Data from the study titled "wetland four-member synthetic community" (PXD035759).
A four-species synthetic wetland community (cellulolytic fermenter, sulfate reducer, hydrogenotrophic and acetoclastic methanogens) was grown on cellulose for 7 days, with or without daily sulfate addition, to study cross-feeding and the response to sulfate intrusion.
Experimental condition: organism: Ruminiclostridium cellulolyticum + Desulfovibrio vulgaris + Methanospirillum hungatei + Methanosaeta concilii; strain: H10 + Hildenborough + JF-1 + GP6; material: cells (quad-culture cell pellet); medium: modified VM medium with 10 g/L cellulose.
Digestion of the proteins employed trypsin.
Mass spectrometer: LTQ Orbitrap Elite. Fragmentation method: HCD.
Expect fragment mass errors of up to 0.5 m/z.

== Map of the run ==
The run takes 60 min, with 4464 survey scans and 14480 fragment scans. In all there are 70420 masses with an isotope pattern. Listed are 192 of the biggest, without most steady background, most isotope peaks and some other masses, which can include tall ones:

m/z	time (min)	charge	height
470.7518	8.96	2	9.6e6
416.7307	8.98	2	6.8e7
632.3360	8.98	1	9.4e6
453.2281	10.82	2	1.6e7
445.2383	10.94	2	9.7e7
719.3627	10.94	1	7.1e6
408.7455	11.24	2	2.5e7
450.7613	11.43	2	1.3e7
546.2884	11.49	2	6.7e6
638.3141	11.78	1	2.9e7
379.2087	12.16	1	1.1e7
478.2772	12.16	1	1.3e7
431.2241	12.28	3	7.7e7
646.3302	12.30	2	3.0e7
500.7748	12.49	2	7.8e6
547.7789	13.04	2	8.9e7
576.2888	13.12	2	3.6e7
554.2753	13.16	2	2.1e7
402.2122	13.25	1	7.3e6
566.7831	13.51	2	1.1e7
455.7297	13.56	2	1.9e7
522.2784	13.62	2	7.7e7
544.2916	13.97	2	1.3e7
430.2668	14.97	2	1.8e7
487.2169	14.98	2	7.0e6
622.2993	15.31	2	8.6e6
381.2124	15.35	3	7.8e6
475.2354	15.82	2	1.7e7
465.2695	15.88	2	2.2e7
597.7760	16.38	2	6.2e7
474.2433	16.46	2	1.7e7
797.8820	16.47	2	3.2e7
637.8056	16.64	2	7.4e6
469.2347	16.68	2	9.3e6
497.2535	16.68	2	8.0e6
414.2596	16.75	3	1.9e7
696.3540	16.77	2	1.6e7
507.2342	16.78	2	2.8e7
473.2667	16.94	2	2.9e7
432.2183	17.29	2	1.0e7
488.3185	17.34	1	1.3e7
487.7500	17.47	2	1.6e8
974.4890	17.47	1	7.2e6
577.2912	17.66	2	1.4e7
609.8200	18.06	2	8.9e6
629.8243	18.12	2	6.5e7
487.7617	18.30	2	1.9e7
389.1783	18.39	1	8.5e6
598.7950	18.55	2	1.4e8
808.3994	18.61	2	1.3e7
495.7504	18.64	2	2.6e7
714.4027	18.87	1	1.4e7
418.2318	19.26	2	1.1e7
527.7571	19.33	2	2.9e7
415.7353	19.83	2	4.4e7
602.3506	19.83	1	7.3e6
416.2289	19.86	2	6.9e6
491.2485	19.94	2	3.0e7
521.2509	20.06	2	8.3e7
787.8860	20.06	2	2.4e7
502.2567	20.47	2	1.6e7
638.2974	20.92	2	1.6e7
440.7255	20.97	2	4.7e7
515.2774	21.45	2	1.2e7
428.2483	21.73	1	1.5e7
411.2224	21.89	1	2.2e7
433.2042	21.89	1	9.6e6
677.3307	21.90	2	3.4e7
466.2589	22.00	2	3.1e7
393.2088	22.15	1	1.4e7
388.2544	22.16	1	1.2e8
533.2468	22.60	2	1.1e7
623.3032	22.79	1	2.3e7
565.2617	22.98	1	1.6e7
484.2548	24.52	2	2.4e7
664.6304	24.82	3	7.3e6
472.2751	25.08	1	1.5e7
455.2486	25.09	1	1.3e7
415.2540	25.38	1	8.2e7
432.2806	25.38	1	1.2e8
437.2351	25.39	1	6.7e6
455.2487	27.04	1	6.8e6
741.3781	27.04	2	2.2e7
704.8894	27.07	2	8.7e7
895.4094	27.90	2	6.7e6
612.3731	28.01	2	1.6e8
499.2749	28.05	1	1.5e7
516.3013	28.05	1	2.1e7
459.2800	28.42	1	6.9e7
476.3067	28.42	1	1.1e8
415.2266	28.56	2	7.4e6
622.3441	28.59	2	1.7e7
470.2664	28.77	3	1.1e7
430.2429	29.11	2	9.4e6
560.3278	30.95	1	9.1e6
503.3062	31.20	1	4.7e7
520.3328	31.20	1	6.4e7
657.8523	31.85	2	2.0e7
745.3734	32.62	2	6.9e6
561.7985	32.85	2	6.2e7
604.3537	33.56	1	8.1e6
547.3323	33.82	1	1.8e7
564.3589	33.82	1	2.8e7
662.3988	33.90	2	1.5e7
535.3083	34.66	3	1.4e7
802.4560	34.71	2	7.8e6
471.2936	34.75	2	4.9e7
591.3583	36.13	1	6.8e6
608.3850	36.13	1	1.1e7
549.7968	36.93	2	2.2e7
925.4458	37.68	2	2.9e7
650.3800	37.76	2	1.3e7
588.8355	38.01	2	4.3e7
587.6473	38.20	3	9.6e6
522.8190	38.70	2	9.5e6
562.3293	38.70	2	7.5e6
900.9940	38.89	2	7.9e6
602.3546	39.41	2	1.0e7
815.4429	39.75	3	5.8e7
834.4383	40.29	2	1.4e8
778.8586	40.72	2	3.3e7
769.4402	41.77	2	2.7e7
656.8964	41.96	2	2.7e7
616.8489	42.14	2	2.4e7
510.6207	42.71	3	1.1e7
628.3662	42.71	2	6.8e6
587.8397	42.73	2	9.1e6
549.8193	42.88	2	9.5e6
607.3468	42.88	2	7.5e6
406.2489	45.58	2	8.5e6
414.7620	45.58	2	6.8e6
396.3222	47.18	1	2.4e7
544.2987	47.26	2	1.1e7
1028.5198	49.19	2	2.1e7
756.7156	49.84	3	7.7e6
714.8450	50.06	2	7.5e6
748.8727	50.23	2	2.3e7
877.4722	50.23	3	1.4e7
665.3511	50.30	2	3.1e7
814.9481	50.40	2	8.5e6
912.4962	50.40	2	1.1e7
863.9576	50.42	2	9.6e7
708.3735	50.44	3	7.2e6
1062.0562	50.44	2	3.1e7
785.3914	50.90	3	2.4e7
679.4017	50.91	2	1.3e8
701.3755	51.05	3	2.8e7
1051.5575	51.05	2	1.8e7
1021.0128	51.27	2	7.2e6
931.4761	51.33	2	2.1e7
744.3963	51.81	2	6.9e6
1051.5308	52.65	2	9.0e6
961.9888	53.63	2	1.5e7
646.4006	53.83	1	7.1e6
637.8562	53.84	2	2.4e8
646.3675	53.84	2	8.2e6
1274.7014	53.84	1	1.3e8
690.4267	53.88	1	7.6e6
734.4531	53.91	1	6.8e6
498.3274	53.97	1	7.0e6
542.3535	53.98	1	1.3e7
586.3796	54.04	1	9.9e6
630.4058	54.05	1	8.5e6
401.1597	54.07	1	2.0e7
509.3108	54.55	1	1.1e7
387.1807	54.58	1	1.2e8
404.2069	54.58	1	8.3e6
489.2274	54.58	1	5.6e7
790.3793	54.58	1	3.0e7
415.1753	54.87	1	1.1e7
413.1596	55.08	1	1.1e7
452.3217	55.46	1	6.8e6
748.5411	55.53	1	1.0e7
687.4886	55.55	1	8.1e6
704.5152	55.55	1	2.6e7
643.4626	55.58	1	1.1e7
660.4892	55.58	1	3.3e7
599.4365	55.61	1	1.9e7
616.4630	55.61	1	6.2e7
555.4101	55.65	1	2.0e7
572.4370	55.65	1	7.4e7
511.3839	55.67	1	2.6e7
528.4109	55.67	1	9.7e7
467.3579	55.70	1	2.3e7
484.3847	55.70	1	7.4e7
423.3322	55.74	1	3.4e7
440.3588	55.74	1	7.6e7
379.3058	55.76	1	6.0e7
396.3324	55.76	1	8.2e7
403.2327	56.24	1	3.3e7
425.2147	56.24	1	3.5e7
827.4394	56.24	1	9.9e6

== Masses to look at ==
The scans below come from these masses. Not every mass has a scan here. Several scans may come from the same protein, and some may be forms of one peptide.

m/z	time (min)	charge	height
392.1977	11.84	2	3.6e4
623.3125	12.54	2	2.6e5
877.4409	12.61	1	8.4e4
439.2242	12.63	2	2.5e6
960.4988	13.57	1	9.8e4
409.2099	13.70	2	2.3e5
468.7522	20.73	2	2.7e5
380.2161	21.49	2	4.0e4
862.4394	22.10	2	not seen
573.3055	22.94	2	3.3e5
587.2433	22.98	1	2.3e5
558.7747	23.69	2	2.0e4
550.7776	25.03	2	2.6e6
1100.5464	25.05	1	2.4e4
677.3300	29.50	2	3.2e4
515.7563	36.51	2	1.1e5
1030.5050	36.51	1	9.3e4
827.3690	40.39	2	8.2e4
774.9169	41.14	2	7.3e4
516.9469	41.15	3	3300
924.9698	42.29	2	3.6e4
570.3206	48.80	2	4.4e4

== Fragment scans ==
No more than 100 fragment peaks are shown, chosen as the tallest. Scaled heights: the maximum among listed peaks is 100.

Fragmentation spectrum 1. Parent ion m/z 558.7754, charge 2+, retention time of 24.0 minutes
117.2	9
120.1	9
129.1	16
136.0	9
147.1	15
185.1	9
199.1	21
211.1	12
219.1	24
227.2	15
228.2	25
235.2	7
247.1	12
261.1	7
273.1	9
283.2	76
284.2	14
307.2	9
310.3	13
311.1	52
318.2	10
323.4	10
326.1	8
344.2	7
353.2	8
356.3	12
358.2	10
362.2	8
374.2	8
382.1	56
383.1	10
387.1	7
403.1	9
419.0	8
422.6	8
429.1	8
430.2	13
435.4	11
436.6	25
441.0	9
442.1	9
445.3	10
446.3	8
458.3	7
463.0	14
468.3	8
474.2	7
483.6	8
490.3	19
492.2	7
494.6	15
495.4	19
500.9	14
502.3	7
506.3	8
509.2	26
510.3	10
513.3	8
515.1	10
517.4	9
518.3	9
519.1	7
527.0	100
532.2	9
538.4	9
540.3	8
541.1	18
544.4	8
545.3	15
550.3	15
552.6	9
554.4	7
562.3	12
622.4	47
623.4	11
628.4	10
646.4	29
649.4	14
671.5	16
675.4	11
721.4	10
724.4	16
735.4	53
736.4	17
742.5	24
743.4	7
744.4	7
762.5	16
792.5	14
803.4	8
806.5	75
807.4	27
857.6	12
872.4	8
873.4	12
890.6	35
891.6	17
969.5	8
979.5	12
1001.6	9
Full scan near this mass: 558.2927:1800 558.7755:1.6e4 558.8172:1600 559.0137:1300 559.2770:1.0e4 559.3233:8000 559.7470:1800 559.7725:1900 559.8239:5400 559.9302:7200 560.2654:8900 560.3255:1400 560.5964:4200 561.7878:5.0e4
Ranked matches: {"M[+15.9949]YAIIM[+15.9949]TGGK": "99%"}
Source protein: Large ribosomal subunit protein bL21 (rplU, B8I176)
Annotated peaks: 283.2 -> a2+, 806.5 -> y8+, 382.1 -> b3+, 735.4 -> y7+, 311.1 -> b2+, 622.4 -> y6+, 807.4 -> y8+ iso1, 509.2 -> y5+, 495.4 -> b4+, 736.4 -> y7+ iso1, 129.1 -> y1-H2O+, 147.1 -> y1+, 623.4 -> y6+ iso1, 383.1 -> b3+ iso1, 510.3 -> y5+ iso1, 120.1 -> a1+, 136.0 -> Imm-Y, 362.2 -> y4+, 969.5 -> y9+, 344.2 -> y4-H2O+, 261.1 -> y3+, 492.2 -> y5-NH3+

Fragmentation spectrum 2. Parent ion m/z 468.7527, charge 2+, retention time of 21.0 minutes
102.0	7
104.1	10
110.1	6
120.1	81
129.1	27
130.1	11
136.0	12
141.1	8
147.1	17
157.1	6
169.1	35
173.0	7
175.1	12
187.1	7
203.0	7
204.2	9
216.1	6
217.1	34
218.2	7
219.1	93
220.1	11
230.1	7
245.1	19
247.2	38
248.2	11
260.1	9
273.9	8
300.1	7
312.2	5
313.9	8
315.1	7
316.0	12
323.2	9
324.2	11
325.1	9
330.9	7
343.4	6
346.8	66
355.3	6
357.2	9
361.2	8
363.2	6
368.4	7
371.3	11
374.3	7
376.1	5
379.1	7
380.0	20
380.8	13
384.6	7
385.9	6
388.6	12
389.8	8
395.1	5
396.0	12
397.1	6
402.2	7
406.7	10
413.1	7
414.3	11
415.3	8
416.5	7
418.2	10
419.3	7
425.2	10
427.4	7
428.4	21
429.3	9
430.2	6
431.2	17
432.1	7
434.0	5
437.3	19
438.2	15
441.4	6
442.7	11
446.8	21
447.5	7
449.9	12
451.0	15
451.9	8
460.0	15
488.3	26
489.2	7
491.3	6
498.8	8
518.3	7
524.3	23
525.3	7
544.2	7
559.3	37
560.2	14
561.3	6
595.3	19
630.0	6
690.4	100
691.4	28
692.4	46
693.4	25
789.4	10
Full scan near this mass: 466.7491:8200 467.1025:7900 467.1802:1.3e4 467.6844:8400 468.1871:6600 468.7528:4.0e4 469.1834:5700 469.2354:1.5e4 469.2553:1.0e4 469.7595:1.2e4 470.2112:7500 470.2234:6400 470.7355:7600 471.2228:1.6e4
Ranked matches: {"FVMAGGNIK": "99%"}
Source protein: AAA ATPase central domain protein (Ccel_1499, B8I225)
Annotated peaks: 690.4 -> y7+, 219.1 -> a2+, 247.2 -> b2+, 559.3 -> y6+, 691.4 -> y7+ iso1, 129.1 -> y1-H2O+, 488.3 -> y5+, 147.1 -> y1+, 431.2 -> y4+ or b4-H2O+, 560.2 -> y6+ iso1, 104.1 -> Imm-M, 789.4 -> y8+, 260.1 -> y2+, 374.3 -> y3+, 489.2 -> y5+ iso1

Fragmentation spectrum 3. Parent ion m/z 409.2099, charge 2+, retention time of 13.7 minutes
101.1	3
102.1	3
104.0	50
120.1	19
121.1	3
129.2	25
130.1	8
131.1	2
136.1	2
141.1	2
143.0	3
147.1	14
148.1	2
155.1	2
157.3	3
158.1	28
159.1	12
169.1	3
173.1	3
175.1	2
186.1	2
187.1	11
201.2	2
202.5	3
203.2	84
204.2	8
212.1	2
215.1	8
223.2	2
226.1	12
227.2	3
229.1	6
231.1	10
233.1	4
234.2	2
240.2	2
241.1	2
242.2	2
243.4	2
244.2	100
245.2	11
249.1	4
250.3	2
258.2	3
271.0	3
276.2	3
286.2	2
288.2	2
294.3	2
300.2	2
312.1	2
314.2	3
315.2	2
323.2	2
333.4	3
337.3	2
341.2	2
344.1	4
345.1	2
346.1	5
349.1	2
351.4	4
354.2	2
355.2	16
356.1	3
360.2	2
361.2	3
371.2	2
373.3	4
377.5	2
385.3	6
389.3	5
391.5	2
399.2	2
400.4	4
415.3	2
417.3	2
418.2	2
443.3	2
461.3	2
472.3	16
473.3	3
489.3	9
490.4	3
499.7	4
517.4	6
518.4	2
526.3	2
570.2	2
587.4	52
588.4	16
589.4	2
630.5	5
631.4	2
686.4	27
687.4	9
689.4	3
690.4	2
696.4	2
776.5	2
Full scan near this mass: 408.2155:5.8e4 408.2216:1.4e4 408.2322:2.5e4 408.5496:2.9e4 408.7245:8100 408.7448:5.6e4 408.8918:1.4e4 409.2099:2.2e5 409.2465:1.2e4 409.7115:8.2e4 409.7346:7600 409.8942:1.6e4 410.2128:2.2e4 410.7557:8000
Ranked matches: {"MVDVEPK": "99%"}
Source protein: DNA-binding protein HU, beta subunit, putative (DVU_1864, Q72AX6, Nitratidesulfovibrio vulgaris)
Annotated peaks: 244.2 -> y2+, 203.2 -> a2+, 587.4 -> y5+, 686.4 -> y6+, 129.2 -> y1-H2O+, 355.2 -> y3-H2O+, 472.3 -> y4+, 588.4 -> y5+ iso1, 147.1 -> y1+, 226.1 -> y2-H2O+, 231.1 -> b2+, 687.4 -> y6+ iso1, 346.1 -> b3+, 373.3 -> y3+, 473.3 -> y4+ iso1

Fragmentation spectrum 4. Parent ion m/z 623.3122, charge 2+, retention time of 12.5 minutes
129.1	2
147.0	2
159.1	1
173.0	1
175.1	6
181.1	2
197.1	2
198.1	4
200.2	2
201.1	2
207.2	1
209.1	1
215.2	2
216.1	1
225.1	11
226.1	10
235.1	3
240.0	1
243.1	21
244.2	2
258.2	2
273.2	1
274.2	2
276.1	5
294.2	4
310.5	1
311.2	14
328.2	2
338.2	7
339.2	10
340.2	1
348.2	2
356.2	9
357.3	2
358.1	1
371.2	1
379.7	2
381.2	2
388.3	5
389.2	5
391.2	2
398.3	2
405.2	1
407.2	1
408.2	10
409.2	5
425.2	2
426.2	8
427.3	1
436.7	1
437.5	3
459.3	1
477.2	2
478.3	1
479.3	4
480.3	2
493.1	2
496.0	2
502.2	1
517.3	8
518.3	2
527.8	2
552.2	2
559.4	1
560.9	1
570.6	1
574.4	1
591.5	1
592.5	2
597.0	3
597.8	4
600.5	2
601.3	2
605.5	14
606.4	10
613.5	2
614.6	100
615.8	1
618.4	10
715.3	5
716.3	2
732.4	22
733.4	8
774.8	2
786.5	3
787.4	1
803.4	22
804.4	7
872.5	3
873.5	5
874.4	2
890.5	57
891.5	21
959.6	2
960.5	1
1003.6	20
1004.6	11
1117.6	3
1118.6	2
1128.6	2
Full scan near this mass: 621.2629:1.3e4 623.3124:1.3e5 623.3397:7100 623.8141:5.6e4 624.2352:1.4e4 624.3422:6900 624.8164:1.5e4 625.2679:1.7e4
Ranked matches: {"QNISANTENVR": "99%"}
Source protein: AAA ATPase central domain protein (Ccel_1499, B8I225)
Annotated peaks: 614.6 -> parent-H2O++, 890.5 -> y8+, 803.4 -> y7+, 732.4 -> y6+, 243.1 -> b2+, 891.5 -> y8+ iso1, 1003.6 -> y9+, 225.1 -> b2-H2O+, 1004.6 -> y9+ iso1, 339.2 -> b3-NH3+, 618.4 -> y5+, 356.2 -> b3+, 517.3 -> y4+, 733.4 -> y6+ iso1, 426.2 -> b4-NH3+, 338.2 -> b3-H2O+, 804.4 -> y7+ iso1, 175.1 -> y1+, 388.3 -> y3+, 715.3 -> y6-NH3+, 873.5 -> y8-NH3+, 786.5 -> y7-NH3+, 872.5 -> y8-H2O+, 1117.6 -> y10+, 357.3 -> b3+ iso1, 274.2 -> y2+, 328.2 -> a3+, 874.4 -> y8-NH3+ iso1, 518.3 -> y4+ iso1, 1118.6 -> y10+ iso1, 716.3 -> y6-NH3+ iso1, 427.3 -> b4-NH3+ iso1, 787.4 -> y7-NH3+ iso1

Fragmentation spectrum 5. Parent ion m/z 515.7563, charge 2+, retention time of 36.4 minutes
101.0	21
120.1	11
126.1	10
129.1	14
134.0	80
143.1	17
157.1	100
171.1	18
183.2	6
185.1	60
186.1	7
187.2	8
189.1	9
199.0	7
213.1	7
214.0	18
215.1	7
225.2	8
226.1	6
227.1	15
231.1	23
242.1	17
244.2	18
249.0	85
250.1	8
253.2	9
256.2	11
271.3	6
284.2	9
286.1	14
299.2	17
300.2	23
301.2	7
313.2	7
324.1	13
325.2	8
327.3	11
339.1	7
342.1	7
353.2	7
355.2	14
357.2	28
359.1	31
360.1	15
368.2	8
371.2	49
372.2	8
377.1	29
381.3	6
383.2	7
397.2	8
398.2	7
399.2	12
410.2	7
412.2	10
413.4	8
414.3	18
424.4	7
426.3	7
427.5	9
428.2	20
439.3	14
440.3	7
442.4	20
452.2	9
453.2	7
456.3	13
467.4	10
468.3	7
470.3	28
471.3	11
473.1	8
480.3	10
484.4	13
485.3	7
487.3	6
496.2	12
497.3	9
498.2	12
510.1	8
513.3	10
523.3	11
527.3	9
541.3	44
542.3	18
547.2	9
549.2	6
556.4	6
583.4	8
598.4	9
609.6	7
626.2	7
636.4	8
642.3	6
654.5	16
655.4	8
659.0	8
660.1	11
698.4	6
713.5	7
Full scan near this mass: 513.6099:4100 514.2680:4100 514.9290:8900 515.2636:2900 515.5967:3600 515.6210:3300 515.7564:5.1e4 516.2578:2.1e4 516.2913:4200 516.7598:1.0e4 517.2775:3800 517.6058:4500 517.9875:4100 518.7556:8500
Ranked matches: {"AIADLGLQDD": "99%"}
Source protein: AMP-dependent synthetase and ligase (Ccel_1862, B8I367)
Annotated peaks: 157.1 -> a2+, 249.0 -> y2+, 134.0 -> y1+, 185.1 -> b2+, 371.2 -> b4+, 541.3 -> b6+, 359.1 -> y3-H2O+, 377.1 -> y3+, 231.1 -> y2-H2O+, 542.3 -> b6+ iso1, 654.5 -> b7+, 484.4 -> b5+, 256.2 -> b3+, 523.3 -> b6-H2O+, 547.2 -> y5+, 372.2 -> b4+ iso1, 655.4 -> b7+ iso1, 636.4 -> b7-H2O+, 353.2 -> b4-H2O+, 642.3 -> y6-H2O+

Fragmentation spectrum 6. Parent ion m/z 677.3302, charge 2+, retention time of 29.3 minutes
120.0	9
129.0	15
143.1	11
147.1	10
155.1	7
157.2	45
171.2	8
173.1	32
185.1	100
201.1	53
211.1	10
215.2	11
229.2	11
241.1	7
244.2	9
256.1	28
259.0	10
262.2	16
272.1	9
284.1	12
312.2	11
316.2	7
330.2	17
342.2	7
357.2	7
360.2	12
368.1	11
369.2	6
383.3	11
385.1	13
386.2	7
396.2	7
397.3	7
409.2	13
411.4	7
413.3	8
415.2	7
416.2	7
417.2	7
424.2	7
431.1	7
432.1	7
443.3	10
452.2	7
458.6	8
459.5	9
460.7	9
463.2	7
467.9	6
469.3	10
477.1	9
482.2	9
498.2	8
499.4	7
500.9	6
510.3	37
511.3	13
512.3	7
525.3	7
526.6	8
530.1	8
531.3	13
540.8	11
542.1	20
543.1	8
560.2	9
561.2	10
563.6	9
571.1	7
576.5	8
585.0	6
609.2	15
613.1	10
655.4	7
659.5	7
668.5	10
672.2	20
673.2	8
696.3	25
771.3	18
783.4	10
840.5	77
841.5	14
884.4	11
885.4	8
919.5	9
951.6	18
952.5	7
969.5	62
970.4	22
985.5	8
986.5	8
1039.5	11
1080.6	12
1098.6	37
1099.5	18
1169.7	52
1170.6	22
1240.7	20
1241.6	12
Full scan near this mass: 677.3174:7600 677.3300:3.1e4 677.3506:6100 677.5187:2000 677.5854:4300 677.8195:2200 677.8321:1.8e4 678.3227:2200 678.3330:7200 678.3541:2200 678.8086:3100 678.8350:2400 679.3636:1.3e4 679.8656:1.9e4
Ranked matches: {"LAAEEGSSVTFDK": "99%"}
Source protein: Large ribosomal subunit protein bL21 (rplU, B8I176)
Annotated peaks: 185.1 -> b2+, 840.5 -> y8+, 969.5 -> y9+, 1169.7 -> y11+, 157.2 -> a2+, 510.3 -> y4+, 1098.6 -> y10+, 256.1 -> b3+, 696.3 -> y6+, 970.4 -> y9+ iso1, 1170.6 -> y11+ iso1, 1240.7 -> y12+, 1099.5 -> y10+ iso1, 262.2 -> y2+, 609.2 -> y5+, 841.5 -> y8+ iso1, 385.1 -> b4+, 511.3 -> y4+ iso1, 409.2 -> y3+, 1080.6 -> y10-H2O+, 1241.6 -> y12+ iso1, 783.4 -> y7+, 147.1 -> y1+, 668.5 -> parent-H2O++, 244.2 -> y2-H2O+, 120.0 -> Imm-F, 571.1 -> b6+, 357.2 -> a4+

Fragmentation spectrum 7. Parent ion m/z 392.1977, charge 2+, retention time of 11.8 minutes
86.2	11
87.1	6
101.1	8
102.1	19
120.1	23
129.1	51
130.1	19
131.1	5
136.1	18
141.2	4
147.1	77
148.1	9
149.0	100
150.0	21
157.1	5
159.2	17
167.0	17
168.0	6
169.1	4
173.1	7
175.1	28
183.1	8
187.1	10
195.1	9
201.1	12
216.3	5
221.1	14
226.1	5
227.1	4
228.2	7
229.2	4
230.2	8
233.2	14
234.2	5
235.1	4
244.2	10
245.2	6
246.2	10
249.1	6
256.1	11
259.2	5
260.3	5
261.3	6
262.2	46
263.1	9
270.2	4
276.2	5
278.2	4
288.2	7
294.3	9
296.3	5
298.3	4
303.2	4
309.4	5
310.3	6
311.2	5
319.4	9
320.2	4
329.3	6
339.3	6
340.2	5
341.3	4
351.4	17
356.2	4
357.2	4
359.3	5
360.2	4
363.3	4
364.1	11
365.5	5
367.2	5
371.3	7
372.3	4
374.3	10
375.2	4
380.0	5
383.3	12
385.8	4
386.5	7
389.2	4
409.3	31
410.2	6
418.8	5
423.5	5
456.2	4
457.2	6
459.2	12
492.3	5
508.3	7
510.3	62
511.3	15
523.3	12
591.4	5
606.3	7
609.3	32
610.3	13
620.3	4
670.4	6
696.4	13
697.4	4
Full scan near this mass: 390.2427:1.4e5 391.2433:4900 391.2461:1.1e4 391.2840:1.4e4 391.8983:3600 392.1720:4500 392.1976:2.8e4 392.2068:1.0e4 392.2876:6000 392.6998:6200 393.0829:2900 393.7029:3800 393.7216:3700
Against scan 6, this peptide measures about 570.26 Da lighter. Shared peaks include scan 6's y2+, y3+, y4+, y5+ and y6+.
Ranked matches: {"SSVTFDK": "99%"}
Source protein: Large ribosomal subunit protein bL21 (rplU, B8I176)
Annotated peaks: 147.1 -> y1+ or a2+, 510.3 -> y4+, 129.1 -> y1-H2O+, 262.2 -> y2+, 609.3 -> y5+, 409.3 -> y3+, 175.1 -> b2+, 120.1 -> Imm-F, 511.3 -> y4+ iso1, 610.3 -> y5+ iso1, 696.4 -> y6+, 383.3 -> parent-H2O++, 256.1 -> b3-H2O+, 246.2 -> a3+, 244.2 -> y2-H2O+, 410.2 -> y3+ iso1, 492.3 -> y4-H2O+, 157.1 -> b2-H2O+, 591.4 -> y5-H2O+, 357.2 -> b4-H2O+, 697.4 -> y6+ iso1

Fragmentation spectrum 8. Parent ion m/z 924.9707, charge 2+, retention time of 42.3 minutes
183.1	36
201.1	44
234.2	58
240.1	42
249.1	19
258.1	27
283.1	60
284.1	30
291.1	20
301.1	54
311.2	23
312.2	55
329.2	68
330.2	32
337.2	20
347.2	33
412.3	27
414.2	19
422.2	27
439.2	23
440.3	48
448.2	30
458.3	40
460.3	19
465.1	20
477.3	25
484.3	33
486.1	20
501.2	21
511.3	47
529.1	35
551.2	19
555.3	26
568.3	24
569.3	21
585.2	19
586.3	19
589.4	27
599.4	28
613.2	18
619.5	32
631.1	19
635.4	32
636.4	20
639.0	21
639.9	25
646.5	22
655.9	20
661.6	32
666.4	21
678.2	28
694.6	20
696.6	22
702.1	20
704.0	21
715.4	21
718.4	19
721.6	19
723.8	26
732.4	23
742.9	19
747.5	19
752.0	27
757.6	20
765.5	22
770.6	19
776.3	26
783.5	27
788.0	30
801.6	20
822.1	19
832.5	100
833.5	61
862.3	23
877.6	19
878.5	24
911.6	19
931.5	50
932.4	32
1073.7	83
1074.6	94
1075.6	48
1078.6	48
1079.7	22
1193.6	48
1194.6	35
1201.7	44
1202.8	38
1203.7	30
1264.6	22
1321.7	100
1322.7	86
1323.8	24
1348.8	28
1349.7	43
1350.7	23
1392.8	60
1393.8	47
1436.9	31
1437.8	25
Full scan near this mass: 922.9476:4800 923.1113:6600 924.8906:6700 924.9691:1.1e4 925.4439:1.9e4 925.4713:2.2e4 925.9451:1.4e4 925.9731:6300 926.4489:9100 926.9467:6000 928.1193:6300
Ranked matches: {"EGNLSFGAPVLESASVSGK": "99%"}
Source protein: Large ribosomal subunit protein bL21 (rplU, B8I176)
Annotated peaks: 1073.7 -> y11+, 283.1 -> b3-H2O+, 301.1 -> b3+, 1201.7 -> y13+, 1202.8 -> y13+ iso1, 484.3 -> b5-NH3+, 635.4 -> y7+, 1348.8 -> y14+, 776.3 -> b8+, 477.3 -> y5+, 501.2 -> b5+, 291.1 -> y3+, 414.2 -> b4+, 718.4 -> y15++, 877.6 -> y9+, 460.3 -> y5-NH3+

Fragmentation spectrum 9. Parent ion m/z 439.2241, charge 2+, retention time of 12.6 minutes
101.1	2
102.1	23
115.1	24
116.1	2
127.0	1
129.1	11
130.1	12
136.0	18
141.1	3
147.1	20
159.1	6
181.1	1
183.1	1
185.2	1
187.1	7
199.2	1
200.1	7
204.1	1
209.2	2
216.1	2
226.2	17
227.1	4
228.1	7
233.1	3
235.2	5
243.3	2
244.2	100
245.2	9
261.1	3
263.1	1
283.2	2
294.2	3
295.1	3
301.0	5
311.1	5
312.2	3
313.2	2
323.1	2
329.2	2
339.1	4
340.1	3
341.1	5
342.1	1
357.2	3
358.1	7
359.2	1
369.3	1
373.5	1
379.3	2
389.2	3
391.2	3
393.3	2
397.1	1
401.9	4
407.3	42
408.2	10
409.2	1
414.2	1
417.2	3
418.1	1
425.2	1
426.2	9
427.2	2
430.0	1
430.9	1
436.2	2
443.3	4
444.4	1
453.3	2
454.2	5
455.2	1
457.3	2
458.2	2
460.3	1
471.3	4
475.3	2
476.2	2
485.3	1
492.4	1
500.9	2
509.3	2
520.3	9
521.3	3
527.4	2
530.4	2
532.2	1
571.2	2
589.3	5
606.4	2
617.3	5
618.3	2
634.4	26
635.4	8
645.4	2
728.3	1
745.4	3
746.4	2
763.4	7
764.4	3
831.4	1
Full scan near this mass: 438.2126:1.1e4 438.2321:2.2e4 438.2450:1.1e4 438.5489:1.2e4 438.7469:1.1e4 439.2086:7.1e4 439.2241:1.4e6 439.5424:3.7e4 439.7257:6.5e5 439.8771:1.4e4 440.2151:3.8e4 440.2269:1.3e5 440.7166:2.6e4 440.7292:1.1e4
Ranked matches: {"GGENIYPK": "99%"}
Source protein: AMP-dependent synthetase and ligase (Ccel_1862, B8I367)
Annotated peaks: 244.2 -> y2+, 407.3 -> y3+, 634.4 -> y5+, 115.1 -> b2+, 147.1 -> y1+, 136.0 -> Imm-Y, 226.2 -> y2-H2O+ or b3-H2O+, 130.1 -> y1-NH3+, 129.1 -> y1-H2O+, 408.2 -> y3+ iso1, 520.3 -> y4+, 635.4 -> y5+ iso1, 763.4 -> y6+, 358.1 -> b4+, 454.2 -> b5-NH3+, 341.1 -> b4-NH3+, 443.3 -> a5+, 471.3 -> b5+, 745.4 -> y6-H2O+, 764.4 -> y6+ iso1, 521.3 -> y4+ iso1, 389.2 -> y3-H2O+, 455.2 -> b5-NH3+ iso1, 359.2 -> b4+ iso1

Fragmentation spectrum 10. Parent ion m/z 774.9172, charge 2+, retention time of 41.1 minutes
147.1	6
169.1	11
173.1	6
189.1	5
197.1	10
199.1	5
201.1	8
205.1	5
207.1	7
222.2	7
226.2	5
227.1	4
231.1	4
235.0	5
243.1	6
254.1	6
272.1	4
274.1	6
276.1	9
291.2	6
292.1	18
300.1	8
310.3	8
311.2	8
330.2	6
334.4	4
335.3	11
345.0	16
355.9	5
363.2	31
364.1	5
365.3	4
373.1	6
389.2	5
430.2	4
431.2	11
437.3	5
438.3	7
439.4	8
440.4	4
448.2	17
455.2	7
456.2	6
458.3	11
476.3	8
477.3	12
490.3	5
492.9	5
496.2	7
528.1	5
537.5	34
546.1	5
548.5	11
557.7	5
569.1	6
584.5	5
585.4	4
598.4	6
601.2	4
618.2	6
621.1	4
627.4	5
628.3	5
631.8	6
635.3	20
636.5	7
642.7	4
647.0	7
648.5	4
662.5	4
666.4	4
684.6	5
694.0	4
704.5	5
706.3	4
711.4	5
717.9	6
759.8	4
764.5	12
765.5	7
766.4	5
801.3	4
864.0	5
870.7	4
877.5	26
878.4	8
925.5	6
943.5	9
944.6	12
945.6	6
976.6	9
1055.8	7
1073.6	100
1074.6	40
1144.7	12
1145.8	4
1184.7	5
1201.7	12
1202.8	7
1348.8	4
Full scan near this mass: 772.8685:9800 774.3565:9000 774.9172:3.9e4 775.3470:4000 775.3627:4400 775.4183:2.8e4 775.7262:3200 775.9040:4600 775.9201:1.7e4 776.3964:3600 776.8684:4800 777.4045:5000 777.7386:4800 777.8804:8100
Compared with scan 8, the neutral mass is about 300.11 Da lighter. Recurring here: that scan's y3+, y5+, y7+, y9+, y11+, y13+ and y14+. Shifted by that mass: scan 8's b5+ to 201.1 (b2+ here), b8+ to 476.3 (b5+ here).
Ranked matches: {"LSFGAPVLESASVSGK": "99%"}
Source protein: Large ribosomal subunit protein bL21 (rplU, B8I176)
Annotated peaks: 1073.6 -> y11+, 1074.6 -> y11+ iso1, 537.5 -> y11++, 877.5 -> y9+, 635.3 -> y7+, 448.2 -> a5+, 477.3 -> y5+, 1201.7 -> y13+, 1144.7 -> y12+, 764.5 -> y8+, 548.5 -> y6+, 458.3 -> b5-H2O+, 976.6 -> y10+, 878.4 -> y9+ iso1, 201.1 -> b2+, 476.3 -> b5+, 439.4 -> y9++, 765.5 -> y8+ iso1, 636.5 -> y7+ iso1, 1202.8 -> y13+ iso1, 330.2 -> b3-H2O+, 147.1 -> y1+, 291.2 -> y3+, 173.1 -> a2+, 1184.7 -> y13-NH3+, 1145.8 -> y12+ iso1, 1348.8 -> y14+

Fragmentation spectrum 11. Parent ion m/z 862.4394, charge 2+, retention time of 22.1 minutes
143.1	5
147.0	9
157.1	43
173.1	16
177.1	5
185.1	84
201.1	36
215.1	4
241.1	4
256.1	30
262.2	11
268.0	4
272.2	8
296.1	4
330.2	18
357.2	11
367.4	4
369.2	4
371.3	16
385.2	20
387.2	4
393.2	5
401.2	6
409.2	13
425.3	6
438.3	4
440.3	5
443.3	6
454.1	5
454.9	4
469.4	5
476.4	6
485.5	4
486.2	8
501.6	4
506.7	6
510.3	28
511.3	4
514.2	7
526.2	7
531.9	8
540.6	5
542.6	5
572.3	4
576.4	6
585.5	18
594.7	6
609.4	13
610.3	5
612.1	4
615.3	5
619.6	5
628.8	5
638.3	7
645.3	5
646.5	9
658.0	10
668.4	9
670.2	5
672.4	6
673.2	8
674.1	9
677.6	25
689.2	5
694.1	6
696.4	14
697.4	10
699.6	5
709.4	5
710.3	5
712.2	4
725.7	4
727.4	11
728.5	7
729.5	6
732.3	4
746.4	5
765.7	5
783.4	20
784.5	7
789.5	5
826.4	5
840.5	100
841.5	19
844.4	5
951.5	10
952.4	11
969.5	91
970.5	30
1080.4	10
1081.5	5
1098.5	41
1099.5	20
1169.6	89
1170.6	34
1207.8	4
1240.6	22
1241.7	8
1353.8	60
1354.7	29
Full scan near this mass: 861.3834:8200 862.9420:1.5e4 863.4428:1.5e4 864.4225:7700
Against scan 6, this peptide measures about 370.22 Da heavier. Shared peaks include that scan's y4+, y6+, y7+, y8+, y9+, y10+, y11+ and y12+.
Ranked matches: {"LEKLAAEEGSSVTFDK": "99%"}
Source protein: Large ribosomal subunit protein bL21 (rplU, B8I176)
Annotated peaks: 840.5 -> y8+, 969.5 -> y9+, 1169.6 -> y11+, 1353.8 -> y13+, 1098.5 -> y10+, 1170.6 -> y11+ iso1, 970.5 -> y9+ iso1, 1354.7 -> y13+ iso1, 510.3 -> y4+, 677.6 -> y13++, 1240.6 -> y12+, 1099.5 -> y10+ iso1, 783.4 -> y7+, 841.5 -> y8+ iso1, 585.5 -> y11++, 371.3 -> b3+, 696.4 -> y6+, 609.4 -> y5+ or b6-NH3+, 409.2 -> y3+, 262.2 -> y2+, 727.4 -> a7+, 952.4 -> y9-NH3+, 951.5 -> y9-H2O+, 668.4 -> y13-H2O++, 1241.7 -> y12+ iso1, 784.5 -> y7+ iso1, 511.3 -> y4+ iso1, 215.1 -> a2+

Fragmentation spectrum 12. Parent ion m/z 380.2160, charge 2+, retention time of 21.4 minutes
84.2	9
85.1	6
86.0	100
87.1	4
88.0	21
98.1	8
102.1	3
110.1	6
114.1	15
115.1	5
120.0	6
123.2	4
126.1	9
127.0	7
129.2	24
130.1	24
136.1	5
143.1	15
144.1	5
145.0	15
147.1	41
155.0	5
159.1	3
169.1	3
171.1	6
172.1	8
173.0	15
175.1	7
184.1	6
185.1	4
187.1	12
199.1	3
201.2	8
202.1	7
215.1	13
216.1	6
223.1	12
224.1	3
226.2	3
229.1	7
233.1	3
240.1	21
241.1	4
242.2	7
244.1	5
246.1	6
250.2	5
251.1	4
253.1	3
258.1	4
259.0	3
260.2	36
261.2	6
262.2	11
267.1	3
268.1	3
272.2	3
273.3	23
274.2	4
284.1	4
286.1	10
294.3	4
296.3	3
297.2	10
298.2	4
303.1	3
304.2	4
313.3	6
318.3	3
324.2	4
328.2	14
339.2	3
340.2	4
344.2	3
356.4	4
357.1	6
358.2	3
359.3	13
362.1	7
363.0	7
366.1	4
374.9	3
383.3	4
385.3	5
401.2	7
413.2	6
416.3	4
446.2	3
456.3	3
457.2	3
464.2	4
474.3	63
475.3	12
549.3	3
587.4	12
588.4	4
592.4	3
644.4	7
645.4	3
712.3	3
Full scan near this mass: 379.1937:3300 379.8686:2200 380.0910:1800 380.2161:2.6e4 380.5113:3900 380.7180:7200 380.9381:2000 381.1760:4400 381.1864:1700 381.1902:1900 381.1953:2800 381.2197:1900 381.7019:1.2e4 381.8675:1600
Ranked matches: {"DGIDVIK": "99%"}
Source protein: Transcriptional regulator, TetR family (Ccel_1059, B8I9F9)
Annotated peaks: 86.0 -> Imm-L/I, 474.3 -> y4+, 147.1 -> y1+, 260.2 -> y2+, 130.1 -> y1-NH3+, 129.2 -> y1-H2O+, 88.0 -> a1+, 173.0 -> b2+, 145.0 -> a2+, 359.3 -> y3+, 475.3 -> y4+ iso1, 587.4 -> y5+, 286.1 -> b3+, 242.2 -> y2-H2O+, 401.2 -> b4+, 644.4 -> y6+, 588.4 -> y5+ iso1, 258.1 -> a3+, 456.3 -> y4-H2O+, 645.4 -> y6+ iso1

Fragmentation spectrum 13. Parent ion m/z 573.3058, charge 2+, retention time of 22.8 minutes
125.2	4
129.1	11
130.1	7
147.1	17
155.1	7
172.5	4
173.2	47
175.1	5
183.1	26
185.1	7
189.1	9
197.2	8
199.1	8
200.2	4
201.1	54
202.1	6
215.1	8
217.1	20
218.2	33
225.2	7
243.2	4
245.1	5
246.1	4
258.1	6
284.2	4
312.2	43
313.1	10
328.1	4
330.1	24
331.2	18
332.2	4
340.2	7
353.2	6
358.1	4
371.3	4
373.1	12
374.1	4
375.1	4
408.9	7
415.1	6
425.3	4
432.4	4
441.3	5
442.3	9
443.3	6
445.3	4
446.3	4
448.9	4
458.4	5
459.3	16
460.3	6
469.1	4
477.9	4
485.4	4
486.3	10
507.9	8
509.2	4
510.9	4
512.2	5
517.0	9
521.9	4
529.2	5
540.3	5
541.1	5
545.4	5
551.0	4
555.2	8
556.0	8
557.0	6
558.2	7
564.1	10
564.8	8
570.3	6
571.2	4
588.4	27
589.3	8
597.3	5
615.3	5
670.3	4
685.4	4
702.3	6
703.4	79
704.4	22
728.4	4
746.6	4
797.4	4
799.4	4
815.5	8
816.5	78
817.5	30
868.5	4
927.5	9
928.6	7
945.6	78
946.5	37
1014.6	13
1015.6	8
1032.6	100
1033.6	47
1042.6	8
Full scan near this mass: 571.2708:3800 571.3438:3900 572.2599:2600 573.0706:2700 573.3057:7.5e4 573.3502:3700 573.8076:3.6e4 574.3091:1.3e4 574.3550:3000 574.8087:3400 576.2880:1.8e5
Ranked matches: {"LSELDEQIAK": "99%"}
Source protein: AAA ATPase central domain protein (Ccel_1499, B8I225)
Annotated peaks: 1032.6 -> y9+, 703.4 -> y6+, 816.5 -> y7+, 945.6 -> y8+, 201.1 -> b2+, 173.2 -> a2+, 1033.6 -> y9+ iso1, 312.2 -> b3-H2O+, 946.5 -> y8+ iso1, 218.2 -> y2+, 817.5 -> y7+ iso1, 588.4 -> y5+, 183.1 -> b2-H2O+, 330.1 -> b3+, 704.4 -> y6+ iso1, 147.1 -> y1+, 459.3 -> y4+, 1014.6 -> y9-H2O+, 129.1 -> y1-H2O+, 927.5 -> y8-H2O+, 517.0 -> y9++, 442.3 -> y4-NH3+, 507.9 -> y9-H2O++, 1015.6 -> y9-H2O+ iso1, 589.3 -> y5+ iso1, 815.5 -> b7+, 460.3 -> y4+ iso1, 570.3 -> y5-H2O+, 540.3 -> b5-H2O+, 797.4 -> b7-H2O+, 799.4 -> y7-NH3+, 425.3 -> b4-H2O+, 685.4 -> y6-H2O+

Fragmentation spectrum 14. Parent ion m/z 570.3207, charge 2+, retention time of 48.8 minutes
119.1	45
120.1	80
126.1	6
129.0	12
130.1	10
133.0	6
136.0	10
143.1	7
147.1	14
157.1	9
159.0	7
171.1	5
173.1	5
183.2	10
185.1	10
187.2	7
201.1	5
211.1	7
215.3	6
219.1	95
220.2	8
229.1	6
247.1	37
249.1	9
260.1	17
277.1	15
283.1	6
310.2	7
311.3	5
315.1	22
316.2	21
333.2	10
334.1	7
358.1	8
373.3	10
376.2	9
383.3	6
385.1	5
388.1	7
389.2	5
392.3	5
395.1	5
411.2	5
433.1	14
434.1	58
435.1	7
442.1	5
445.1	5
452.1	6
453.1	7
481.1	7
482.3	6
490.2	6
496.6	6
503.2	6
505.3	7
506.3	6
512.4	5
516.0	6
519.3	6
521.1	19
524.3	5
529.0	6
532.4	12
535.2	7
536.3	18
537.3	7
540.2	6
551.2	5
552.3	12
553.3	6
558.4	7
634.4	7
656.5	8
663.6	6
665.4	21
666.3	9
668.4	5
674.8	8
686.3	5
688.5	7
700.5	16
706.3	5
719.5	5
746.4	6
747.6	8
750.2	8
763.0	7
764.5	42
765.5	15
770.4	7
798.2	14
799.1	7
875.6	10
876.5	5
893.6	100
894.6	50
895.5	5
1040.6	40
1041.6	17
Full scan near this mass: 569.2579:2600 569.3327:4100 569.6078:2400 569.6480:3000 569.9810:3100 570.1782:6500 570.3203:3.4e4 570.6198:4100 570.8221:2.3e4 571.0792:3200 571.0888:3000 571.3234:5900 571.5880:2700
Ranked matches: {"VFEVEYLLK": "99%"}
Source protein: AMP-dependent synthetase and ligase (Ccel_1862, B8I367)
Annotated peaks: 893.6 -> y7+, 219.1 -> a2+, 120.1 -> Imm-F, 894.6 -> y7+ iso1, 764.5 -> y6+, 1040.6 -> y8+, 247.1 -> b2+, 665.4 -> y5+, 521.1 -> y8++, 536.3 -> y4+, 1041.6 -> y8+ iso1, 260.1 -> y2+, 765.5 -> y6+ iso1, 147.1 -> y1+, 129.0 -> y1-H2O+, 333.2 -> y5++, 875.6 -> y7-H2O+, 136.0 -> Imm-Y, 373.3 -> y3+, 666.3 -> y5+ iso1, 376.2 -> b3+, 358.1 -> b3-H2O+, 537.3 -> y4+ iso1, 746.4 -> y6-H2O+, 229.1 -> b2-H2O+

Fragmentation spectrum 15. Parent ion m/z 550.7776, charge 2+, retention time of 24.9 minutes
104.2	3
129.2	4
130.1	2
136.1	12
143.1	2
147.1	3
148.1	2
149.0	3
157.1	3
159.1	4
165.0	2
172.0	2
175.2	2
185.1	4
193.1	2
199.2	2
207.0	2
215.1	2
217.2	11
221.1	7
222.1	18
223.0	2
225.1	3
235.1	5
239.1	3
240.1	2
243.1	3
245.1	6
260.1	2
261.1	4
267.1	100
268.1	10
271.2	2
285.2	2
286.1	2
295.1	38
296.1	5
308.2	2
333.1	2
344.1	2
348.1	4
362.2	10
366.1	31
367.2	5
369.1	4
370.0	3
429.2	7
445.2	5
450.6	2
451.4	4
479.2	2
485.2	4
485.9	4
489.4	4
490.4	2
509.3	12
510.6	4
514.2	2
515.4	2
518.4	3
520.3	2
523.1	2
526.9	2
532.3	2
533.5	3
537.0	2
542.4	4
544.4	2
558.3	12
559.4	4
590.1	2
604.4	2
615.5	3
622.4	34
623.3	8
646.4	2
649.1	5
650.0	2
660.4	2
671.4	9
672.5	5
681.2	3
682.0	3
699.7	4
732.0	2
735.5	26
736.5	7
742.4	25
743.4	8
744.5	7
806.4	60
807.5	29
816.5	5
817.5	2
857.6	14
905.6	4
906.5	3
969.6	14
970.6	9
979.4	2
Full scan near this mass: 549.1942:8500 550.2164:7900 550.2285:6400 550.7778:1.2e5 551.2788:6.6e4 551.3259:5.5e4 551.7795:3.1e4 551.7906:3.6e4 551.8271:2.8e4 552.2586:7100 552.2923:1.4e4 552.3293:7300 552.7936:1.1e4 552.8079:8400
Compared with scan 1, the neutral mass is about 16.00 Da lighter. Recurring here: that scan's y1+, y3+, y4+, y5+, y6+, y7+, y8+ and y9+. Moved by the same mass: scan 1's b2+ to 295.1, b3+ to 366.1, b4+ to 479.2.
Ranked matches: {"MYAIIM[+15.9949]TGGK": "99%"}
Source protein: Large ribosomal subunit protein bL21 (rplU, B8I176)
Annotated peaks: 267.1 -> a2+, 806.4 -> y8+, 295.1 -> b2+, 622.4 -> y6+, 366.1 -> b3+, 807.5 -> y8+ iso1, 735.5 -> y7+, 969.6 -> y9+, 509.3 -> y5+, 136.1 -> Imm-Y, 362.2 -> y4+, 970.6 -> y9+ iso1, 623.3 -> y6+ iso1, 736.5 -> y7+ iso1, 367.2 -> b3+ iso1, 261.1 -> y3+, 129.2 -> y1-H2O+, 451.4 -> a4+, 348.1 -> b3-H2O+, 147.1 -> y1+, 479.2 -> b4+

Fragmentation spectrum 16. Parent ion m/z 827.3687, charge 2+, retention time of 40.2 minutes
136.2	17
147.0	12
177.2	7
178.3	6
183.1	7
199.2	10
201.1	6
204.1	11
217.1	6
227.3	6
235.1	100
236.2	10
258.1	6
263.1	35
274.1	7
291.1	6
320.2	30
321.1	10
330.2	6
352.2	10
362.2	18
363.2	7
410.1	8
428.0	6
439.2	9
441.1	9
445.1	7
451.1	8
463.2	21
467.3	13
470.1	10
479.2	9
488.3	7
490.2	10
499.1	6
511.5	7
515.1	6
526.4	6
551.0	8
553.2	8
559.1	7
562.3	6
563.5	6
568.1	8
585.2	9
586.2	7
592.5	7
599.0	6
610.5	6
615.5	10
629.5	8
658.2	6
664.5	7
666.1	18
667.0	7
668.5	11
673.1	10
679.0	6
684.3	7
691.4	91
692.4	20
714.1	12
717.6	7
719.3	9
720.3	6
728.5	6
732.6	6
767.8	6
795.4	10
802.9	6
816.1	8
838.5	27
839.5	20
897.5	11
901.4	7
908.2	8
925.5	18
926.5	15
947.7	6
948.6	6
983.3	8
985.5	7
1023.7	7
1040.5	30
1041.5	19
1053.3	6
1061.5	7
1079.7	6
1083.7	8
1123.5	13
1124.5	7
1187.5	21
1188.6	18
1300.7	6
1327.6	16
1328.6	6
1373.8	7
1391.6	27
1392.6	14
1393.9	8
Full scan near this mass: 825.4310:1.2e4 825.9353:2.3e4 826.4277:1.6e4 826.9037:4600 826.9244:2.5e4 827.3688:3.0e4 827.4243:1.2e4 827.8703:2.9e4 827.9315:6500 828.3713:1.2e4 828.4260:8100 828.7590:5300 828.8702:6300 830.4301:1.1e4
Ranked matches: {"YVGFM[+15.9949]DSFPMTASGK": "99%"}
Source protein: AMP-dependent synthetase and ligase (Ccel_1862, B8I367)
Annotated peaks: 235.1 -> a2+, 691.4 -> y7+, 263.1 -> b2+, 1040.5 -> y10+, 320.2 -> b3+, 838.5 -> y8+, 1391.6 -> y13+, 463.2 -> y5+, 1187.5 -> y11+, 692.4 -> y7+ iso1, 1041.5 -> y10+ iso1, 1188.6 -> y11+ iso1, 925.5 -> y9+, 362.2 -> y4+, 1392.6 -> y13+ iso1, 467.3 -> b4+, 147.0 -> y1+, 204.1 -> y2+, 439.2 -> a4+, 274.1 -> y3-NH3+, 291.1 -> y3+

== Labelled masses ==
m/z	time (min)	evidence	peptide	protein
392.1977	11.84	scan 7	SSVTFDK	rplU
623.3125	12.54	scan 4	QNISANTENVR	AAA ATPase central domain protein (B8I225)
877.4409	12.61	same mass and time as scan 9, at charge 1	GGENIYPK	AMP-dependent synthetase and ligase (B8I367)
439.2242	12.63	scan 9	GGENIYPK	AMP-dependent synthetase and ligase (B8I367)
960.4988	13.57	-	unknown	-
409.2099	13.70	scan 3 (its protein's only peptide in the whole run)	MVDVEPK	DNA-binding protein HU, beta subunit, putative (Q72AX6) (rests on one peptide)
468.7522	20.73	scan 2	FVMAGGNIK	AAA ATPase central domain protein (B8I225)
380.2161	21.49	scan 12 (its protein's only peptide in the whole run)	DGIDVIK	Transcriptional regulator, TetR family (B8I9F9) (rests on one peptide)
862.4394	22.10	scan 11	LEKLAAEEGSSVTFDK	rplU
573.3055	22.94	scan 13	LSELDEQIAK	AAA ATPase central domain protein (B8I225)
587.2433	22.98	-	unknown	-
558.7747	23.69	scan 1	M[+15.9949]YAIIM[+15.9949]TGGK	rplU
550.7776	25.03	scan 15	MYAIIM[+15.9949]TGGK	rplU
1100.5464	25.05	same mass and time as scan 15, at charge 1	MYAIIM[+15.9949]TGGK	rplU
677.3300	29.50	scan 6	LAAEEGSSVTFDK	rplU
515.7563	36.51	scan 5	AIADLGLQDD	AMP-dependent synthetase and ligase (B8I367)
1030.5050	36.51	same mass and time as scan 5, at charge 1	AIADLGLQDD	AMP-dependent synthetase and ligase (B8I367)
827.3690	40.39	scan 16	YVGFM[+15.9949]DSFPMTASGK	AMP-dependent synthetase and ligase (B8I367)
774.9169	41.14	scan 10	LSFGAPVLESASVSGK	rplU
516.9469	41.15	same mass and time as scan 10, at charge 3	LSFGAPVLESASVSGK	rplU
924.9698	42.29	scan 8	EGNLSFGAPVLESASVSGK	rplU
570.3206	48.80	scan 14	VFEVEYLLK	AMP-dependent synthetase and ligase (B8I367)

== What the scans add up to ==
- Scans 1, 6, 7, 8, 10, 11 and 15: 6 peptides of Large ribosomal subunit protein bL21 (rplU, B8I176). These scans cover residues 1-10, 22-37 and 44-62 of its 103 residues.
- Scans 2, 4 and 13: 3 peptides of AAA ATPase central domain protein (Ccel_1499, B8I225). These scans cover residues 91-100, 244-254 and 683-691 of its 744 residues.
- Scans 5, 9, 14 and 16: 4 peptides of AMP-dependent synthetase and ligase (Ccel_1862, B8I367). These scans cover residues 95-103, 446-453, 515-529 and 539-548 of its 554 residues.